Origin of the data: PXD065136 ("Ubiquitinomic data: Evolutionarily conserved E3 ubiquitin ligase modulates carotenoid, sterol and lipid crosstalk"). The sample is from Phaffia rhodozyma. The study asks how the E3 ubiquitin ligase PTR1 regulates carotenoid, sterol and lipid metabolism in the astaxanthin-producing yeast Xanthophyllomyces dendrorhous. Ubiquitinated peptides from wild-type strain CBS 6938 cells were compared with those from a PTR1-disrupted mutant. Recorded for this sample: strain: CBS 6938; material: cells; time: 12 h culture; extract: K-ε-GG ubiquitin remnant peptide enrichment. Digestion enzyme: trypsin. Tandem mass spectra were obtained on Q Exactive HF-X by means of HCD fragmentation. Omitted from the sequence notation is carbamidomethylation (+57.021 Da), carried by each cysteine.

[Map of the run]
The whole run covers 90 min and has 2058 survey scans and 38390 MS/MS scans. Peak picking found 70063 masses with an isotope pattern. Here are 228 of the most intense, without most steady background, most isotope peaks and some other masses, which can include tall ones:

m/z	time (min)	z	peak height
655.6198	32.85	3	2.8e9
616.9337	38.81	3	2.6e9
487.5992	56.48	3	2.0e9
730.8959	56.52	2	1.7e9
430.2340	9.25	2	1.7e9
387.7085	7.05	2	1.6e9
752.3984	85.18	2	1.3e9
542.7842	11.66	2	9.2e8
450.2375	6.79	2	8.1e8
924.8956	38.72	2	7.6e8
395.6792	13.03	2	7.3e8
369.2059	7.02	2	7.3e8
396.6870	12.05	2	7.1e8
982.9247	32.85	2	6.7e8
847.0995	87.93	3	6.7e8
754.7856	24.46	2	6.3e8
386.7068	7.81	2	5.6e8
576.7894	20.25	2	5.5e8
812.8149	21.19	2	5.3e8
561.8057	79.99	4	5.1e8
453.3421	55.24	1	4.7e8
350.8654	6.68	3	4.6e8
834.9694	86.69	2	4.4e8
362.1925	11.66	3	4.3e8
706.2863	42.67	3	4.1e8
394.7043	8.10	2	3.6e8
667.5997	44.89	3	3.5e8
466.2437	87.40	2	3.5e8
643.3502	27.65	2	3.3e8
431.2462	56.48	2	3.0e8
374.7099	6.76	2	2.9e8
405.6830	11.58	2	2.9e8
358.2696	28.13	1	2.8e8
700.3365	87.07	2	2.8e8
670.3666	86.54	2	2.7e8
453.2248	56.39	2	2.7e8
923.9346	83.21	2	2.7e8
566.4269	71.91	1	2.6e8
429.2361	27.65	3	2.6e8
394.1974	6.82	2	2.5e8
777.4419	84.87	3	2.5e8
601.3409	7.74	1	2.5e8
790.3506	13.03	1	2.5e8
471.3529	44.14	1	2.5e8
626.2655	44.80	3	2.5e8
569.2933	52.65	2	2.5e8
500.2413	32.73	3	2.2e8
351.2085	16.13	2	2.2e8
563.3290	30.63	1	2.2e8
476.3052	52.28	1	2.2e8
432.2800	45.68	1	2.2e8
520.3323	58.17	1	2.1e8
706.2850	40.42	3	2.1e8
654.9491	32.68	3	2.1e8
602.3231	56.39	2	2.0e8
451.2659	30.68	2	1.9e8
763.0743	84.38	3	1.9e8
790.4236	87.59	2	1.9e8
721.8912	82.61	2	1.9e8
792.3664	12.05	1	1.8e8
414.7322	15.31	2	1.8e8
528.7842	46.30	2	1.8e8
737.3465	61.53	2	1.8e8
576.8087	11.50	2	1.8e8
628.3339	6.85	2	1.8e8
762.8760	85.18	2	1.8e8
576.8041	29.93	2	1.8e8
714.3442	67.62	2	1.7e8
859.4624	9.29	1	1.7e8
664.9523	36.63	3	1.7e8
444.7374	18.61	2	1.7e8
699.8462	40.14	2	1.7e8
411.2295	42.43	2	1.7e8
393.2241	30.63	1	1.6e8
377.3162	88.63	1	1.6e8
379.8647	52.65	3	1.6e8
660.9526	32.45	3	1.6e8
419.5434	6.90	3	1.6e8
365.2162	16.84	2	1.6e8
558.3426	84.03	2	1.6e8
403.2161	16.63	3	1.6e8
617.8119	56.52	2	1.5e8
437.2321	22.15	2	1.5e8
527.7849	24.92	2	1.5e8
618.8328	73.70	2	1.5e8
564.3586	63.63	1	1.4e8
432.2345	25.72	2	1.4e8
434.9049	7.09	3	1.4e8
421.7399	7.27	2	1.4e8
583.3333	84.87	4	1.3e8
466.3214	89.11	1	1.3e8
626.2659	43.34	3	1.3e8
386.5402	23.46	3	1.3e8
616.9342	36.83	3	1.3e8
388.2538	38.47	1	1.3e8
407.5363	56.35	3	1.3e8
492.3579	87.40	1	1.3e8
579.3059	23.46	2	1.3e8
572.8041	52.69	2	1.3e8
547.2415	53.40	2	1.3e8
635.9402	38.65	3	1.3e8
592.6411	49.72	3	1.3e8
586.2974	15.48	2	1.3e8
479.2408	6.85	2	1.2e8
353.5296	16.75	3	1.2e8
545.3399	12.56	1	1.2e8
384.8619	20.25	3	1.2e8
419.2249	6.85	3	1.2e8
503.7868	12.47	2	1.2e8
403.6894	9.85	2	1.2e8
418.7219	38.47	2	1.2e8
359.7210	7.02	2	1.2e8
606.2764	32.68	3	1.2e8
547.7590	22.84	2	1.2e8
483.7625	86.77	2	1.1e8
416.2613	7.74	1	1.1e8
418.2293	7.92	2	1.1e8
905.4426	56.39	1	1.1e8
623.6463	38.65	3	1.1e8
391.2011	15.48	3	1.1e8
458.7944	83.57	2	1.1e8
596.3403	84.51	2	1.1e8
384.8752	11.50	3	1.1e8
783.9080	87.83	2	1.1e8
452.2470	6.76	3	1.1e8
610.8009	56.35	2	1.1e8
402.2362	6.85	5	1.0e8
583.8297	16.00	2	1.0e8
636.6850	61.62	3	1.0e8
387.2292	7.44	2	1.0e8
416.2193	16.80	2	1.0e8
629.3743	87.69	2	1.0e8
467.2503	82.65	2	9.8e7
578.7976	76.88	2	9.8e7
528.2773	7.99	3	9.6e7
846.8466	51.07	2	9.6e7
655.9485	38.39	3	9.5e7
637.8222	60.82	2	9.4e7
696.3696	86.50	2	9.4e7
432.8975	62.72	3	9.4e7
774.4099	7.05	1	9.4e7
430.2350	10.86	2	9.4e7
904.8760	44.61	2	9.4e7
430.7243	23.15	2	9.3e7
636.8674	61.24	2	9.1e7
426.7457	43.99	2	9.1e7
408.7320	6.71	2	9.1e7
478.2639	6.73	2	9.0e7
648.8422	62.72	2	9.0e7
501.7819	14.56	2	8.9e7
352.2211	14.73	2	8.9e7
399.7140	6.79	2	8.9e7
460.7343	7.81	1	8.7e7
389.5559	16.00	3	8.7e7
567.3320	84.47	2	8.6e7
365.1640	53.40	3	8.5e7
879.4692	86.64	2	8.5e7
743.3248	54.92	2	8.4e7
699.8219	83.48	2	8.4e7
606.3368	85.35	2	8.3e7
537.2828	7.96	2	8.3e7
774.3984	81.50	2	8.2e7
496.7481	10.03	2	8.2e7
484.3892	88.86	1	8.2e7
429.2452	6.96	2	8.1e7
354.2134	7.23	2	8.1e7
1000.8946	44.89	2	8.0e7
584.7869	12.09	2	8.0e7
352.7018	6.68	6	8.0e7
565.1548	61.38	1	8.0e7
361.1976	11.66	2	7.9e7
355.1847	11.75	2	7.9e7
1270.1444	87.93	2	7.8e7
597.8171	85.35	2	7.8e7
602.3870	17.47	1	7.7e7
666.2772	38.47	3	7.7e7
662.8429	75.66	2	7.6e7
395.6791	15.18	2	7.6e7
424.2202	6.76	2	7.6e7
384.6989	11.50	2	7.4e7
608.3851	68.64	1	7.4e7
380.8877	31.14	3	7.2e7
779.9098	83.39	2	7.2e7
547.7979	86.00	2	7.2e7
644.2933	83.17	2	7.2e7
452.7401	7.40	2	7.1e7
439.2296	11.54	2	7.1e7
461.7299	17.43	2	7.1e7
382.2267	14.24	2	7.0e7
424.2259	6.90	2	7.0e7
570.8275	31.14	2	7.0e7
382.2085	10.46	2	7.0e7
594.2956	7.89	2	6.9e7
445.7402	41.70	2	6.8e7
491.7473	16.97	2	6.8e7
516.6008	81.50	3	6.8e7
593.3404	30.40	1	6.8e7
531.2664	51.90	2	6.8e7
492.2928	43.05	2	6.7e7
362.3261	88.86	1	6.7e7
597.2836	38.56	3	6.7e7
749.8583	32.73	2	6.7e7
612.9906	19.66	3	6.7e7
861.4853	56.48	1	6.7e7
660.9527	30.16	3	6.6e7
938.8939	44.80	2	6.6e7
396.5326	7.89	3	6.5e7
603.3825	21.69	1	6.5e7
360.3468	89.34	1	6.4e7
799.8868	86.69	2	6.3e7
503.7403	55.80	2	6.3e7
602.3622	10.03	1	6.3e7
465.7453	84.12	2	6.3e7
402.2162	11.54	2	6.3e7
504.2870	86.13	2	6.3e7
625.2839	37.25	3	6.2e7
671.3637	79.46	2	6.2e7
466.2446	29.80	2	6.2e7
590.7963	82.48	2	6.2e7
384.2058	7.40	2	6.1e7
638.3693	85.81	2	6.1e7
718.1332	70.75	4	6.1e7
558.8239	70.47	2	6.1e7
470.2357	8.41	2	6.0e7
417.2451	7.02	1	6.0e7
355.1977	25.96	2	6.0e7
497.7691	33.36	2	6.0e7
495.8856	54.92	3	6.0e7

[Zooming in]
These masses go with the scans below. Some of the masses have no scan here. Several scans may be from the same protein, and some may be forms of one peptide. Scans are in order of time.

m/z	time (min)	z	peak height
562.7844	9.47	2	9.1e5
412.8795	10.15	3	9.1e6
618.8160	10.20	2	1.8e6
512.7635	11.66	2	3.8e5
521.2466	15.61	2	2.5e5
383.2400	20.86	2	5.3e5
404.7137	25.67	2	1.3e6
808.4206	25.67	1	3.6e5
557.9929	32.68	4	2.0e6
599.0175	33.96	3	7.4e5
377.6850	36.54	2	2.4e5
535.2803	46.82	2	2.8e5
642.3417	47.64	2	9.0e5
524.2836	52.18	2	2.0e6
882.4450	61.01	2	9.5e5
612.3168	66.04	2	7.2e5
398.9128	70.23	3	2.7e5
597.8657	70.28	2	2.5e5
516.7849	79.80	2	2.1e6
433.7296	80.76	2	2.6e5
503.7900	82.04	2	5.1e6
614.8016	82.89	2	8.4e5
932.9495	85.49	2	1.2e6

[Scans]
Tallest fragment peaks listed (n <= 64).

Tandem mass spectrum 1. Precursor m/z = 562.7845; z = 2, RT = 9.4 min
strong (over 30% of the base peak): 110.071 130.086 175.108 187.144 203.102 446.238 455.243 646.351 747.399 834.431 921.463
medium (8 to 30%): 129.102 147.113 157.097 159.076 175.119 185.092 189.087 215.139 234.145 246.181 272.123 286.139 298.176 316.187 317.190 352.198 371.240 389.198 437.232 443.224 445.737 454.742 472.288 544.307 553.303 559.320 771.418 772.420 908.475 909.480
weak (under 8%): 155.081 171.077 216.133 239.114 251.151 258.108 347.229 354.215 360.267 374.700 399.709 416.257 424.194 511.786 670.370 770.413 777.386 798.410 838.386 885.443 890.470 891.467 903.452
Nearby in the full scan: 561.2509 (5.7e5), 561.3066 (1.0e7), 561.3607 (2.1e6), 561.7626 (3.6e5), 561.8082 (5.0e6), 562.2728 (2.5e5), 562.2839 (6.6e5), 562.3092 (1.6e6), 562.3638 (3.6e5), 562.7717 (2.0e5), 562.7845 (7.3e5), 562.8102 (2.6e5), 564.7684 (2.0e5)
Likeliest peptide: TTSSTSSTPVR picked at isotope +1 (99%)
Source protein: Arm repeat-containing protein (A0A0F7SKD4, Phaffia rhodozyma)
Explained peaks:
a2+: 175.108
y1+: 175.119
b2-H2O+: 185.092
b2+: 203.102
b3-H2O+: 272.123
internal STP: 286.139
internal TPV: 298.176
y3-NH3+: 354.215
y3+: 371.240
y4+: 472.288
y5+: 559.320
y6+: 646.351
y7+: 747.399
y8+: 834.431
y9-H2O+: 903.452
y9+: 921.463

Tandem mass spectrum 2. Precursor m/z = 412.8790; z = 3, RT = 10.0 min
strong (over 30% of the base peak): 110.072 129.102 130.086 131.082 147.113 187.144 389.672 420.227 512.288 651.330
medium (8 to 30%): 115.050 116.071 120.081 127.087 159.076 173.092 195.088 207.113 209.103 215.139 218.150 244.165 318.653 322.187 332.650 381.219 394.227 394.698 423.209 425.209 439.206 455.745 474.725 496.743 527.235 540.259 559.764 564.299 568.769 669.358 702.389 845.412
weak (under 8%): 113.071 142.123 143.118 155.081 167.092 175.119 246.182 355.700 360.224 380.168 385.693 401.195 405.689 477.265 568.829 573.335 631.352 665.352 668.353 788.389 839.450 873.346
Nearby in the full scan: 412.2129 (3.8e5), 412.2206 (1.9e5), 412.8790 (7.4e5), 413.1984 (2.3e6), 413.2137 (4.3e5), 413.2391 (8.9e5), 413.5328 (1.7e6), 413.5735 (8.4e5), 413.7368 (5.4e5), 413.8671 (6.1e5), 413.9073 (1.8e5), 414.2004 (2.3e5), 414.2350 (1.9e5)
Likeliest peptide: HGQGFHNVAAAK (99%)
Source protein: Predicted phosphoglycerate mutase (A0A0F7SMA4, Phaffia rhodozyma)
Explained peaks:
immonium H: 110.072
immonium F: 120.081
y1-H2O+: 129.102
y1-NH3+: 130.086
y1+: 147.113
a2+: 167.092
b2+: 195.088
y2+: 218.150
b6++: 332.650
y7++: 355.700
y4+: 360.224
b4+: 380.168
b7++: 389.672
b8++: 439.206
b9++: 474.725
b5+: 527.235
y6+: 573.335
Probably co-isolated: TGSFGHSSGSSVK (3+), giving b2+ 159.076, y2+ 246.182, y5+ 477.265, y6+ 564.299, y7+ 651.330, y8+ 788.389, y9+ 845.412

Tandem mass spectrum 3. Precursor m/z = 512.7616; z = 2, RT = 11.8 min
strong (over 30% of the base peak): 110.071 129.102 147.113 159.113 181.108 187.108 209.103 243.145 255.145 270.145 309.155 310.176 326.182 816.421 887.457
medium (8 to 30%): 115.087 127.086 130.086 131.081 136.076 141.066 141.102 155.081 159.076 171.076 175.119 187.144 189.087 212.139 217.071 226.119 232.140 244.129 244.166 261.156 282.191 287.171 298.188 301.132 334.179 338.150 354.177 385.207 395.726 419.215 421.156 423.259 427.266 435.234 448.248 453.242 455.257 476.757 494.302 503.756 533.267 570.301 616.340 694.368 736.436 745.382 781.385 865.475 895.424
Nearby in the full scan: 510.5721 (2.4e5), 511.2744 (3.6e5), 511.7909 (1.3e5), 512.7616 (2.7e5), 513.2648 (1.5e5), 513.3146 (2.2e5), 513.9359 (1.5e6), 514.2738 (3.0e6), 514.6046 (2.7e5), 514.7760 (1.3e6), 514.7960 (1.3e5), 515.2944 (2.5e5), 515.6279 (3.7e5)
Likeliest peptide: HAAEEALQR (99%)
Source protein: Predicted importin 9 (A0A0F7SGH0, Phaffia rhodozyma)
Explained peaks:
immonium H: 110.071
y1+: 175.119
a2+: 181.108
b2+: 209.103
p-H2O++: 503.756
y5+: 616.340
y6+: 745.382
y7+: 816.421
y8+: 887.457

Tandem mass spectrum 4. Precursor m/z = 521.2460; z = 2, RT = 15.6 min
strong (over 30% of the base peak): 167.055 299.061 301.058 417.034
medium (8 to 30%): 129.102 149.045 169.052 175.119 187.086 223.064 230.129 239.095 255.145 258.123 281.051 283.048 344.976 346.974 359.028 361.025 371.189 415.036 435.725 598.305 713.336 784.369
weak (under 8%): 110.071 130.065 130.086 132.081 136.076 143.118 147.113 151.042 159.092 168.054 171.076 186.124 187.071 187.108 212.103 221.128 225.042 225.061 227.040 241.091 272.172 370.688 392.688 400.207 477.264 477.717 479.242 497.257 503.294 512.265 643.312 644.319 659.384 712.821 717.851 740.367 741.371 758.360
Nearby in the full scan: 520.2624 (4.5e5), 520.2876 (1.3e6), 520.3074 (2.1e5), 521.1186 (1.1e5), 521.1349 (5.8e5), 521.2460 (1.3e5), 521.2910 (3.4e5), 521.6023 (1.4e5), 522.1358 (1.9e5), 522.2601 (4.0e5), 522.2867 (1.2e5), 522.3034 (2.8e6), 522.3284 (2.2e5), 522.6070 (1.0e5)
Likeliest peptide: AWADTANHR (90%)
Source protein: Predicted phosphoglycerate mutase (A0A0F7SMA4, Phaffia rhodozyma)
Explained peaks:
immonium H: 110.071
immonium W: 159.092
y1+: 175.119
a2+: 230.129
b2+: 258.123
y7++: 392.688
y4+: 497.257
y5+: 598.305
y6+: 713.336
y7+: 784.369

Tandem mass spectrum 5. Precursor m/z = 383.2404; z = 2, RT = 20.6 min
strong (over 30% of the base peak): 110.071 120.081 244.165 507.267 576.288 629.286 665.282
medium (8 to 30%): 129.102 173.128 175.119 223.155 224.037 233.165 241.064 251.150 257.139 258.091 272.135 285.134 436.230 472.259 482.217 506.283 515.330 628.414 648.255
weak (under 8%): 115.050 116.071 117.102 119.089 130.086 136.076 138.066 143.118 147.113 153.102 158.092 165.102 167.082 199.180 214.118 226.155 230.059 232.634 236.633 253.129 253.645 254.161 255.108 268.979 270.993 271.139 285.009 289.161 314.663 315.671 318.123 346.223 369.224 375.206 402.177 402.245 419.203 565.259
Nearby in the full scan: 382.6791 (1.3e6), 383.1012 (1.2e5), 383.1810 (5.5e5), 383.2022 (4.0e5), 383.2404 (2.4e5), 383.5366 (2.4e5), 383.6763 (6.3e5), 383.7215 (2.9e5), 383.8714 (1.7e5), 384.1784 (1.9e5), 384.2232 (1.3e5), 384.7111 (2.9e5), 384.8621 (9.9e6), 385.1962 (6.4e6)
Likeliest peptide: HLIAVGR (95%)
Source protein: General substrate transporter (A0A0F7SUP0, Phaffia rhodozyma)
Explained peaks:
immonium H: 110.071
y1-NH3+: 158.092
y1+: 175.119
a2+: 223.155
b2+: 251.150
b3-H2O+: 346.223
y4+: 402.245
y5+: 515.330
y6+: 628.414

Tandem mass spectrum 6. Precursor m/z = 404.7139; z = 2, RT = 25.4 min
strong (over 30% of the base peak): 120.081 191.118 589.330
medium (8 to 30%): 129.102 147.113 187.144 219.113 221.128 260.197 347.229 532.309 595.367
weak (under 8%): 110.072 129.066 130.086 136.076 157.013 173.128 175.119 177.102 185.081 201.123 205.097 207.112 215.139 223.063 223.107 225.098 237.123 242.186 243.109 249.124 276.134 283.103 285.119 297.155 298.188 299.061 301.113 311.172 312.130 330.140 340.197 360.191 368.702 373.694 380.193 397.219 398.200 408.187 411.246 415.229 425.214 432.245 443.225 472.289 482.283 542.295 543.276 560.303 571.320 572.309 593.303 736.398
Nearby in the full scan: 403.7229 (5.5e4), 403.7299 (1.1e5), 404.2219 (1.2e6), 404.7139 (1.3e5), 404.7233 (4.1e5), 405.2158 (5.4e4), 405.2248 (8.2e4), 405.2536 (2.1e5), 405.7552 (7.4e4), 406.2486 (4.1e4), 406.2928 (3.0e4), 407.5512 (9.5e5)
Likeliest peptide: TFQGDLK (90%)
Source protein: Spindle pole body protein (A0A0F7SHW3, Phaffia rhodozyma)
Explained peaks:
immonium F: 120.081
y1-H2O+: 129.102
y1-NH3+: 130.086
y1+: 147.113
a2+: 221.128
y2-H2O+: 242.186
b2+: 249.124
y2+: 260.197
internal QGD: 301.113
y4+: 432.245
y5-H2O+: 542.295
y5-NH3+: 543.276
y5+: 560.303
Probably co-isolated: AFGGQSLK (2+), giving b2+ 219.113, b3+ 276.134, y3+ 347.229, y5+ 532.309, y6+ 589.330, y7+ 736.398

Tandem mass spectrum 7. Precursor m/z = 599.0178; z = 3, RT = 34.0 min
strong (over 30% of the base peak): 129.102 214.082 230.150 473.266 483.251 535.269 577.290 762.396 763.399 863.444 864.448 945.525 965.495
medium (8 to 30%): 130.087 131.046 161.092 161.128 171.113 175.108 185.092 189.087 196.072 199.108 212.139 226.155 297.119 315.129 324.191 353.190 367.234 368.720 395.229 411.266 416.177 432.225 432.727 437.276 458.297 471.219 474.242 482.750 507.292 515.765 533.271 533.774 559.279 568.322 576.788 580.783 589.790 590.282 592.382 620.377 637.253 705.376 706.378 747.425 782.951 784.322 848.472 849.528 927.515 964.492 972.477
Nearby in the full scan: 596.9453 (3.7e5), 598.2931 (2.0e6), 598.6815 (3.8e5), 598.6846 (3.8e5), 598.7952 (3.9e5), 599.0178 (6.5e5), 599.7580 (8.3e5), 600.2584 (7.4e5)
Likeliest peptide: TKPKPSPIPTSTTPTLK picked at isotope +1 (90%)
Source protein: Arm repeat-containing protein (A0A0F7SKD4, Phaffia rhodozyma)
Explained peaks:
y1-H2O+: 129.102
y1-NH3+: 130.087
b2-H2O+: 212.139
b2+: 230.150
b7++: 368.720
internal PSPI: 395.229
y4+: 458.297
y9++: 473.266
internal PKPSP: 507.292
internal PKPSPI: 620.377
y7+: 747.425
y15++: 782.951
y8+: 848.472
y9-H2O+: 927.515
y9+: 945.525

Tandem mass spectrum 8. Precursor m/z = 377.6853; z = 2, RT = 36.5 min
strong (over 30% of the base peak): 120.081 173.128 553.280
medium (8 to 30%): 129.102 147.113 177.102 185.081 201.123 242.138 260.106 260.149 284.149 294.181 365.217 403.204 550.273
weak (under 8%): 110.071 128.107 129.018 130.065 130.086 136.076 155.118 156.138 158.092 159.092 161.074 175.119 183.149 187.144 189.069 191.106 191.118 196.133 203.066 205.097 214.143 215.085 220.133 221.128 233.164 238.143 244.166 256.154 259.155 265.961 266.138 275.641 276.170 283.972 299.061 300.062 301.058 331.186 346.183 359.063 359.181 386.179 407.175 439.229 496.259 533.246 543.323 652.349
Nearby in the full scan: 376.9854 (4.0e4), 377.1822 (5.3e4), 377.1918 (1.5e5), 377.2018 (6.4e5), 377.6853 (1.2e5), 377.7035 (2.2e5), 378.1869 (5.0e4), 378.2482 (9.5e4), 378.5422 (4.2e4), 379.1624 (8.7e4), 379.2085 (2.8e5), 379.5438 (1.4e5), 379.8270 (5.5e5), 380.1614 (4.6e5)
Likeliest peptide: GFFGGNR (40%)
Source protein: Arm repeat-containing protein (A0A0F7SKD4, Phaffia rhodozyma), if the peptide is right
Explained peaks:
immonium F: 120.081
y1-NH3+: 158.092
y1+: 175.119
a2+: 177.102
b2+: 205.097
y5++: 275.641
y3+: 346.183
y4-NH3+: 386.179
y4+: 403.204
y5-NH3+: 533.246
y5+: 550.273
Probably co-isolated: TVGMAFK (2+), giving y1+ 147.113, b2+ 201.123, y2+ 294.181, y3+ 365.217, y4+ 496.259, y5+ 553.280, y6+ 652.349

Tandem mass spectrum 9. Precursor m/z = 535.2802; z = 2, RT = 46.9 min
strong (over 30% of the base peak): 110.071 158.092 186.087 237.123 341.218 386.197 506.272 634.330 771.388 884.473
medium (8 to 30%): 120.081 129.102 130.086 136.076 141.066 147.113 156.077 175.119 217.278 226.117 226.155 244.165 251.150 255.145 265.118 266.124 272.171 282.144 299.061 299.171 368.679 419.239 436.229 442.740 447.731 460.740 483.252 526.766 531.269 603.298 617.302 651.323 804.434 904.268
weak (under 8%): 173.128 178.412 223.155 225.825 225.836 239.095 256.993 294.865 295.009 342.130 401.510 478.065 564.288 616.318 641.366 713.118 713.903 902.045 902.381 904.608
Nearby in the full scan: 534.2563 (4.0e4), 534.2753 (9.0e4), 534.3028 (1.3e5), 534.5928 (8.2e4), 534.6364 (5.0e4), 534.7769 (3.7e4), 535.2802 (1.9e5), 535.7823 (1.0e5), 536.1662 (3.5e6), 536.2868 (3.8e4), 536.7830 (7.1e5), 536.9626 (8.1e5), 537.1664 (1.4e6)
Likeliest peptide: NALHQSFPR (99%)
Source protein: Predicted importin 9 (A0A0F7SGH0, Phaffia rhodozyma)
Explained peaks:
immonium H: 110.071
immonium F: 120.081
a2+: 158.092
y1+: 175.119
b2+: 186.087
internal LH-CO: 223.155
internal LH: 251.150
y2-NH3+: 255.145
internal HQ: 266.124
y2+: 272.171
b3-NH3+: 282.144
b3+: 299.171
y6++: 386.197
y3+: 419.239
b4+: 436.229
y7++: 442.740
y4+: 506.272
p-NH3++: 526.766
b5+: 564.288
y5-H2O+: 616.318
y5-NH3+: 617.302
y5+: 634.330
b6+: 651.323
y6+: 771.388
y7+: 884.473

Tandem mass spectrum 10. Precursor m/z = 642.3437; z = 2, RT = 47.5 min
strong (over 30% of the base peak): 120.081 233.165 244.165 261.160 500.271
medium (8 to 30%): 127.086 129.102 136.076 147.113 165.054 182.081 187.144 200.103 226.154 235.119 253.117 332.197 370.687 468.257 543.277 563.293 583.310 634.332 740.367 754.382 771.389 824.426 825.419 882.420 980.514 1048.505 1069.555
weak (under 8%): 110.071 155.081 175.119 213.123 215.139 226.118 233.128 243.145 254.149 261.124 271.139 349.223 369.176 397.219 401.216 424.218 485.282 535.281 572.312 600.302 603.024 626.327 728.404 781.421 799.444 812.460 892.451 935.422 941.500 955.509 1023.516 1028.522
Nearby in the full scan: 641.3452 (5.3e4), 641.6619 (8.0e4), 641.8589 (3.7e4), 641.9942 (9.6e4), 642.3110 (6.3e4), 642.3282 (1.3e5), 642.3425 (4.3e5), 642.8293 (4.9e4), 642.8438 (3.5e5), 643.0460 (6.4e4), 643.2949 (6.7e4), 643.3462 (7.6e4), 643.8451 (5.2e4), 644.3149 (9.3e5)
Against scan 9, this peptide measures about 214.13 Da heavier. The peaks in common include scan 9's y1+, y5+ and y6+.
Likeliest peptide: TINALHQSFPR (98%)
Source protein: Predicted importin 9 (A0A0F7SGH0, Phaffia rhodozyma)
Explained peaks:
immonium H: 110.071
immonium F: 120.081
y1+: 175.119
a2+: 187.144
b2+: 215.139
y9++: 535.281
y10-NH3++: 583.310
y5+: 634.332
y6+: 771.389
y8+: 955.509
y9+: 1069.555

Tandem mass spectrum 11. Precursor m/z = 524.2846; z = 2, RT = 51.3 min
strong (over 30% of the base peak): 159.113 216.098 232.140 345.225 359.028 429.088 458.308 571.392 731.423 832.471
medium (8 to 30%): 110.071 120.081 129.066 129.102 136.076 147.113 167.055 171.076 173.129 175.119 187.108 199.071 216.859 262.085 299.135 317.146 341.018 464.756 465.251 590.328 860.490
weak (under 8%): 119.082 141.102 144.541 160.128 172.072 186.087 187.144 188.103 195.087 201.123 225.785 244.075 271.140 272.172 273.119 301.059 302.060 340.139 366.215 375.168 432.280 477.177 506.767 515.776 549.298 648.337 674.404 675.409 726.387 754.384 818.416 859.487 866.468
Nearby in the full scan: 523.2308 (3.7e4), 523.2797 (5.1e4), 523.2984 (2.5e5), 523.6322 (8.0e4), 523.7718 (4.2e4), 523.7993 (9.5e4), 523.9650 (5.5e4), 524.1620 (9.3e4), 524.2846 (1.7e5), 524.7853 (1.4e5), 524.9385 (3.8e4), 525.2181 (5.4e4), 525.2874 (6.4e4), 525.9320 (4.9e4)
Likeliest peptide: TNTCILLGR (99%)
Source protein: Arm repeat-containing protein (A0A0F7SKD4, Phaffia rhodozyma)
Explained peaks:
y1+: 175.119
a2+: 188.103
b2-NH3+: 199.071
b2+: 216.098
y2+: 232.140
internal TC-H2O: 244.075
internal TC: 262.085
b3-H2O+: 299.135
b3+: 317.146
y3+: 345.225
y6++: 366.215
internal TCI: 375.168
y4+: 458.308
y8-H2O++: 464.756
y8-NH3++: 465.251
b4+: 477.177
p-NH3++: 515.776
y5+: 571.392
y6+: 731.423
y7+: 832.471

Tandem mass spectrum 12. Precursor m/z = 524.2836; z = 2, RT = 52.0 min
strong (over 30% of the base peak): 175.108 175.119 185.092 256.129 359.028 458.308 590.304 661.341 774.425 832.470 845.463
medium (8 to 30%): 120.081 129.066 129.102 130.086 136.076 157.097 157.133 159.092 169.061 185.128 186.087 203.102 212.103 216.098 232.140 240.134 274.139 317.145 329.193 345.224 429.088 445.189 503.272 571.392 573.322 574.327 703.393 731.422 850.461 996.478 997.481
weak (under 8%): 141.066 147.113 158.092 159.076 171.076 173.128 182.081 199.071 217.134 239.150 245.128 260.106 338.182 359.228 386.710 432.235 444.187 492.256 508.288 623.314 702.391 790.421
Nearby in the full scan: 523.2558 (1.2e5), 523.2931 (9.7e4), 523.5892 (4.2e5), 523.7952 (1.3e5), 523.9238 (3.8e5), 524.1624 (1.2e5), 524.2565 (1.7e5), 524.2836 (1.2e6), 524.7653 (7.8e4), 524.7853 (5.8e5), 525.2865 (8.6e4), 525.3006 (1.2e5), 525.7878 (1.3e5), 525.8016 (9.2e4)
Same precursor as scan 11. The peaks in common include that scan's b3+, y1+, y2+, y3+, y4+, y5+, y6+ and y7+.
Likeliest peptide: TNTCILLGR (99%)
Source protein: Arm repeat-containing protein (A0A0F7SKD4, Phaffia rhodozyma)
Explained peaks:
y1-NH3+: 158.092
y1+: 175.119
b2-NH3+: 199.071
b2+: 216.098
y2+: 232.140
b3+: 317.145
y3+: 345.224
y4+: 458.308
y5+: 571.392
y6+: 731.422
y7+: 832.470
Probably co-isolated: GQMQKPFEDAVYR (3+), giving b2+ 186.087, y2+ 338.182, b4+ 445.189, y4+ 508.288, y5+ 623.314, y8+ 996.478

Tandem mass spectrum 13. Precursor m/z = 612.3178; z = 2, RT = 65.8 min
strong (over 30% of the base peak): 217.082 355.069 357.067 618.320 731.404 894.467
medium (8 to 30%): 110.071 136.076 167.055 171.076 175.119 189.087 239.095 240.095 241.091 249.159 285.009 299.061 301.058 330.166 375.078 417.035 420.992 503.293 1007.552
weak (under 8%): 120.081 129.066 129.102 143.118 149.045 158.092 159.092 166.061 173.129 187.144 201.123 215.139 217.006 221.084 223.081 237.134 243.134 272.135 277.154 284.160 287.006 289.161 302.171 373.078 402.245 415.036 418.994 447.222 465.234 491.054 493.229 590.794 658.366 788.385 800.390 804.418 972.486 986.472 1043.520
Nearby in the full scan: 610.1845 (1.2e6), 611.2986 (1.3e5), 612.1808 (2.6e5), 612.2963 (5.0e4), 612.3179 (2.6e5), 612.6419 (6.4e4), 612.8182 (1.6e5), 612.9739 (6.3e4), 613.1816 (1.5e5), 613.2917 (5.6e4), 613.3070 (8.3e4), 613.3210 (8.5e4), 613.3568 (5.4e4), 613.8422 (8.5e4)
Likeliest peptide: TDLYLDTINR (99%)
Source protein: Spindle pole body protein (A0A0F7SHW3, Phaffia rhodozyma)
Explained peaks:
immonium Y: 136.076
y1-NH3+: 158.092
y1+: 175.119
a2+: 189.087
b2+: 217.082
y2-NH3+: 272.135
y2+: 289.161
a3+: 302.171
b3+: 330.166
y3+: 402.245
a4+: 465.234
b4+: 493.229
y4+: 503.293
y5+: 618.320
y6+: 731.404
y7+: 894.467
y8+: 1007.552

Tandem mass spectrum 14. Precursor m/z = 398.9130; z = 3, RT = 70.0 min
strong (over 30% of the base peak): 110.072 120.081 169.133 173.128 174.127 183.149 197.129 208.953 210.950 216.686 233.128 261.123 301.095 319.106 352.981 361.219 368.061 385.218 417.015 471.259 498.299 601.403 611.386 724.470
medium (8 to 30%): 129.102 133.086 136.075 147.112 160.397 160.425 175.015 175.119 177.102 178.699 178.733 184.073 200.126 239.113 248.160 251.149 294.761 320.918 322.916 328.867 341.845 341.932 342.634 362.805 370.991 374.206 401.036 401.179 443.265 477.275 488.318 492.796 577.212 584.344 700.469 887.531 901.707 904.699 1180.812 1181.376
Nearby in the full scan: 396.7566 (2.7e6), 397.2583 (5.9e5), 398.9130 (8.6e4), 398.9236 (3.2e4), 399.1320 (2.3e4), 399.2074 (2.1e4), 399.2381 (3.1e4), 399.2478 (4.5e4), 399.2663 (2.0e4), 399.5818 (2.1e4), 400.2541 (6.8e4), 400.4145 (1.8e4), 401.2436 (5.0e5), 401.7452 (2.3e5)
Likeliest peptide: LPPYLILHTK (99%)
Source protein: Spindle pole body protein (A0A0F7SHW3, Phaffia rhodozyma)
Explained peaks:
immonium H: 110.072
y1-H2O+: 129.102
immonium Y: 136.075
y1+: 147.112
a2+: 183.149
y2+: 248.160
y8+++: 328.867
y9+++: 361.219
internal PYL: 374.206
y3+: 385.218
a4+: 443.265
b4+: 471.259
y8++: 492.796
y4+: 498.299
b5+: 584.344
y5+: 611.386
y6+: 724.470
y7+: 887.531

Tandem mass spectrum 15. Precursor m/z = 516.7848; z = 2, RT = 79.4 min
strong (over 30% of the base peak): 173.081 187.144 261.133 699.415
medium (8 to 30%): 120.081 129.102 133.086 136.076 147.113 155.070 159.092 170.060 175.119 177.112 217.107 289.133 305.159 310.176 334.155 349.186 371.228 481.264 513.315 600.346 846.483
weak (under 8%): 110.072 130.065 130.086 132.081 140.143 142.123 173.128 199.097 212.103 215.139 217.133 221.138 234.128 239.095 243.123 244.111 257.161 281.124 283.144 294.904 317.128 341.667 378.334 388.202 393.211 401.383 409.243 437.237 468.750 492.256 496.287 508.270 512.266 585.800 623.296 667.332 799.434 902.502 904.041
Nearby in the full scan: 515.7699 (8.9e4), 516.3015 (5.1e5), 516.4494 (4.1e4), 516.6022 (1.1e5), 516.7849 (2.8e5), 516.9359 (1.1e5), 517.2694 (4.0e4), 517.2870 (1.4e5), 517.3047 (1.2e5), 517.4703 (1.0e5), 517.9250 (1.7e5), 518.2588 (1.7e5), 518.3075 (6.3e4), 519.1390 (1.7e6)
Likeliest peptide: WFVSPLQR (99%)
Source protein: Predicted phosphoglycerate mutase (A0A0F7SMA4, Phaffia rhodozyma)
Explained peaks:
immonium F: 120.081
immonium W: 159.092
y1+: 175.119
y4++: 257.161
b2+: 334.155
y4-NH3+: 496.287
p-NH3++: 508.270
y4+: 513.315
y5+: 600.346
y6+: 699.415
y7+: 846.483

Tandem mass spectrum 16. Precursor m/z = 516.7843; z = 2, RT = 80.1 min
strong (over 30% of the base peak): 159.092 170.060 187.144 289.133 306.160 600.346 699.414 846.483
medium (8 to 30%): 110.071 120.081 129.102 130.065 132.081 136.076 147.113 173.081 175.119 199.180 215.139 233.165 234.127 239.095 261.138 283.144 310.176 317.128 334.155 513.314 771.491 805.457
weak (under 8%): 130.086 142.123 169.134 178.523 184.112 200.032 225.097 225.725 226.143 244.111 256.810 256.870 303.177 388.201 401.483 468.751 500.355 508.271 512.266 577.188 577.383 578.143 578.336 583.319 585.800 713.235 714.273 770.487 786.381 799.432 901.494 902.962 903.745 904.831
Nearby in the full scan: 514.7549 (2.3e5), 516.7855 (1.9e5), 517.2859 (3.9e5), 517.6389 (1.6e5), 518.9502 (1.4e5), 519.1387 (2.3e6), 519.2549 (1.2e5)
The same precursor as scan 15. Shared peaks include that scan's b2+, y1+, y4+, y5+, y6+ and y7+.
Likeliest peptide: WFVSPLQR (99%)
Source protein: Predicted phosphoglycerate mutase (A0A0F7SMA4, Phaffia rhodozyma)
Explained peaks:
immonium F: 120.081
immonium W: 159.092
y1+: 175.119
y2+: 303.177
a2+: 306.160
b2+: 334.155
p-NH3++: 508.271
y4+: 513.314
y5-NH3+: 583.319
y5+: 600.346
y6+: 699.414
y7+: 846.483

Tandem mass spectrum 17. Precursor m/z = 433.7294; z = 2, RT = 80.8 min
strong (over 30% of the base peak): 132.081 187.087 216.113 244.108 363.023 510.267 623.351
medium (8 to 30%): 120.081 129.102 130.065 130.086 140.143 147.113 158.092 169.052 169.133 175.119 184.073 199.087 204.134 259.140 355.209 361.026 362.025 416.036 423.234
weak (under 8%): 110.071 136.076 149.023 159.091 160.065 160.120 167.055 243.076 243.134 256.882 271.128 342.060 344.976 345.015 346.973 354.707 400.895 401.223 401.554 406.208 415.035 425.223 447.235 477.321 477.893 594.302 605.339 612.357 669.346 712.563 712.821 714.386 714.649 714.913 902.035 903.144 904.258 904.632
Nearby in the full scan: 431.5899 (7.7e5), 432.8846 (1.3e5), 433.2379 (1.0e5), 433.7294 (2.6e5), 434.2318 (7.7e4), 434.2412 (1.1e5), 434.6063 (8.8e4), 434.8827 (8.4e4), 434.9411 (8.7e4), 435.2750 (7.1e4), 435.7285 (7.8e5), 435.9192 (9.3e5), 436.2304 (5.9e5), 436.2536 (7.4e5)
Likeliest peptide: GWLSFTR (98%)
Source protein: General substrate transporter (A0A0F7SUP0, Phaffia rhodozyma)
Explained peaks:
immonium F: 120.081
y1-NH3+: 158.092
immonium W: 159.091
y1+: 175.119
a2+: 216.113
b2+: 244.108
y2-NH3+: 259.140
y3-NH3+: 406.208
y3+: 423.234
y4+: 510.267
y5-H2O+: 605.339
y5+: 623.351

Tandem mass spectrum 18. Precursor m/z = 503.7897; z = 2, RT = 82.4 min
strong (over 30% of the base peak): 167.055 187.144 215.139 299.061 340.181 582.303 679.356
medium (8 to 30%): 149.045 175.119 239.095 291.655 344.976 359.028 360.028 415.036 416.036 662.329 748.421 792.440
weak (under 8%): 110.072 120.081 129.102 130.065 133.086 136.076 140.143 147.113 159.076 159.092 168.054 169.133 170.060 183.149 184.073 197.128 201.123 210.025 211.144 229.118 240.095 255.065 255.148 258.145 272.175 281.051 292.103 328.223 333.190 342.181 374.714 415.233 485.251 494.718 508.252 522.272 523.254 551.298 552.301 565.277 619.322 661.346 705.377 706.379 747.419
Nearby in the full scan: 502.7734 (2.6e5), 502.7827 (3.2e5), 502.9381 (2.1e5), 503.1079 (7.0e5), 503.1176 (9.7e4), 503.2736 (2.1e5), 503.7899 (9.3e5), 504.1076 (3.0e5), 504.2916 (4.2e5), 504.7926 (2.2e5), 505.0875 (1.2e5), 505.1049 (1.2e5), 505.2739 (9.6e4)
Likeliest peptide: TLLPPFYR (98%)
Source protein: Predicted importin 9 (A0A0F7SGH0, Phaffia rhodozyma)
Explained peaks:
immonium F: 120.081
immonium Y: 136.076
y1+: 175.119
internal LP-CO: 183.149
a2+: 187.144
b2-H2O+: 197.128
internal LP: 211.144
b2+: 215.139
y4++: 291.655
b3+: 328.223
y5++: 340.181
internal PPF: 342.181
y3+: 485.251
y4-NH3+: 565.277
y4+: 582.303
y5-NH3+: 662.329
y5+: 679.356
y6+: 792.440

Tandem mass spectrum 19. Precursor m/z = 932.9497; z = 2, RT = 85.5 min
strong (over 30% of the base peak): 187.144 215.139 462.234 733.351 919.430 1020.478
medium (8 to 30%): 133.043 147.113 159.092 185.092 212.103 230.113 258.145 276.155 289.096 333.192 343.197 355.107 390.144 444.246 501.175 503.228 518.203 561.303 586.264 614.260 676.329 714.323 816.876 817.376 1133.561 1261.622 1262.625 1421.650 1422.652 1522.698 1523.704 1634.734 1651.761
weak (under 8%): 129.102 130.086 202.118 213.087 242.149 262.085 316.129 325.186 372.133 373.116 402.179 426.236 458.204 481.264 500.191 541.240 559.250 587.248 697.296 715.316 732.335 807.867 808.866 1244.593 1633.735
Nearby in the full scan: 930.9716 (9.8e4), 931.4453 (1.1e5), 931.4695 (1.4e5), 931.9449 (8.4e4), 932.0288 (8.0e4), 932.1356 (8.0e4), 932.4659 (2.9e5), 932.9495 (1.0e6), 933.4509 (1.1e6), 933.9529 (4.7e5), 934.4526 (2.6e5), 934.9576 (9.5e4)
Likeliest peptide: TIQTCQITWGDVWEK (99%)
Source protein: Predicted phosphoglycerate mutase (A0A0F7SMA4, Phaffia rhodozyma)
Explained peaks:
y1-H2O+: 129.102
y1-NH3+: 130.086
immonium C(cam): 133.043
y1+: 147.113
immonium W: 159.092
a2+: 187.144
internal QT-CO: 202.118
internal QT-H2O: 212.103
b2+: 215.139
internal QT: 230.113
internal IQ: 242.149
y2-H2O+: 258.145
internal TC: 262.085
y2+: 276.155
internal CQ: 289.096
internal WE: 316.129
b3-H2O+: 325.186
b3+: 343.197
internal QTC-H2O: 372.133
internal QTC: 390.144
internal CQI: 402.179
b4-H2O+: 426.236
b4+: 444.246
internal WGDV: 458.204
y3+: 462.234
internal IQTC: 503.228
internal QTCQ: 518.203
y4+: 561.303
b5-H2O+: 586.264
b5-NH3+: 587.248
y5+: 676.329
b6-H2O+: 714.323
b6+: 732.335
y6+: 733.351
y13-H2O++: 816.876
y13-NH3++: 817.376
y7+: 919.430
y8+: 1020.478
y9+: 1133.561
y10-NH3+: 1244.593
y10+: 1261.622
y10+ iso1: 1262.625
y11+: 1421.650
y11+ iso1: 1422.652
y12+: 1522.698
y12+ iso1: 1523.704
y13-NH3+: 1633.735
y13-NH3+ iso1: 1634.734

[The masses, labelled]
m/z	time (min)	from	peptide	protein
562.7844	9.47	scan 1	TTSSTSSTPVR picked at isotope +1	Arm repeat-containing protein (A0A0F7SKD4)
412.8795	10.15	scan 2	HGQGFHNVAAAK	Predicted phosphoglycerate mutase (A0A0F7SMA4)
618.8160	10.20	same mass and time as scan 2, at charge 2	HGQGFHNVAAAK	Predicted phosphoglycerate mutase (A0A0F7SMA4)
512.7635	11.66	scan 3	HAAEEALQR	Predicted importin 9 (A0A0F7SGH0)
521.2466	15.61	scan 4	AWADTANHR	Predicted phosphoglycerate mutase (A0A0F7SMA4)
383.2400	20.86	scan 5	HLIAVGR	General substrate transporter (A0A0F7SUP0)
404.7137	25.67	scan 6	TFQGDLK	Spindle pole body protein (A0A0F7SHW3)
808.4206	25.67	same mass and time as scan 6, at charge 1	TFQGDLK	Spindle pole body protein (A0A0F7SHW3)
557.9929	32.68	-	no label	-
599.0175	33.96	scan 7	TKPKPSPIPTSTTPTLK picked at isotope +1	Arm repeat-containing protein (A0A0F7SKD4)
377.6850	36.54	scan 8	GFFGGNR (only a guess)	Arm repeat-containing protein (A0A0F7SKD4), if the peptide is right
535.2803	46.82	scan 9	NALHQSFPR	Predicted importin 9 (A0A0F7SGH0)
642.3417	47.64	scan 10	TINALHQSFPR	Predicted importin 9 (A0A0F7SGH0)
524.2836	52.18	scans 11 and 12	TNTCILLGR	Arm repeat-containing protein (A0A0F7SKD4)
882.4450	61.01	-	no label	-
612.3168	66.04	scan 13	TDLYLDTINR	Spindle pole body protein (A0A0F7SHW3)
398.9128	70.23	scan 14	LPPYLILHTK	Spindle pole body protein (A0A0F7SHW3)
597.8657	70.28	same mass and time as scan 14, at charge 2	LPPYLILHTK	Spindle pole body protein (A0A0F7SHW3)
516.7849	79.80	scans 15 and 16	WFVSPLQR	Predicted phosphoglycerate mutase (A0A0F7SMA4)
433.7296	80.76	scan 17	GWLSFTR	General substrate transporter (A0A0F7SUP0)
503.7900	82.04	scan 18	TLLPPFYR	Predicted importin 9 (A0A0F7SGH0)
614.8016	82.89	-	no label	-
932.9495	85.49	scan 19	TIQTCQITWGDVWEK	Predicted phosphoglycerate mutase (A0A0F7SMA4)

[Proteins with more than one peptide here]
- Scans 1, 7, 11 and 12: 3 peptides of Arm repeat-containing protein (A0A0F7SKD4, Phaffia rhodozyma). These scans cover residues 494-502 and 854-881 of its 904 residues. Scan 8 may belong here too.
- Scans 2, 4, 15, 16 and 19: 4 peptides of Predicted phosphoglycerate mutase (A0A0F7SMA4, Phaffia rhodozyma). These scans cover residues 68-79, 136-158 and 181-189 of its 283 residues.
- Scans 3, 9, 10 and 18: 4 peptides of Predicted importin 9 (A0A0F7SGH0, Phaffia rhodozyma). These scans cover residues 21-29, 267-277 and 297-304 of its 1081 residues.
- Scans 5 and 17: 2 peptides of General substrate transporter (A0A0F7SUP0, Phaffia rhodozyma). These scans cover residues 243-249 and 533-539 of its 557 residues.
- Scans 6, 13 and 14: 3 peptides of Spindle pole body protein (A0A0F7SHW3, Phaffia rhodozyma). These scans cover residues 84-93, 326-332 and 419-428 of its 566 residues.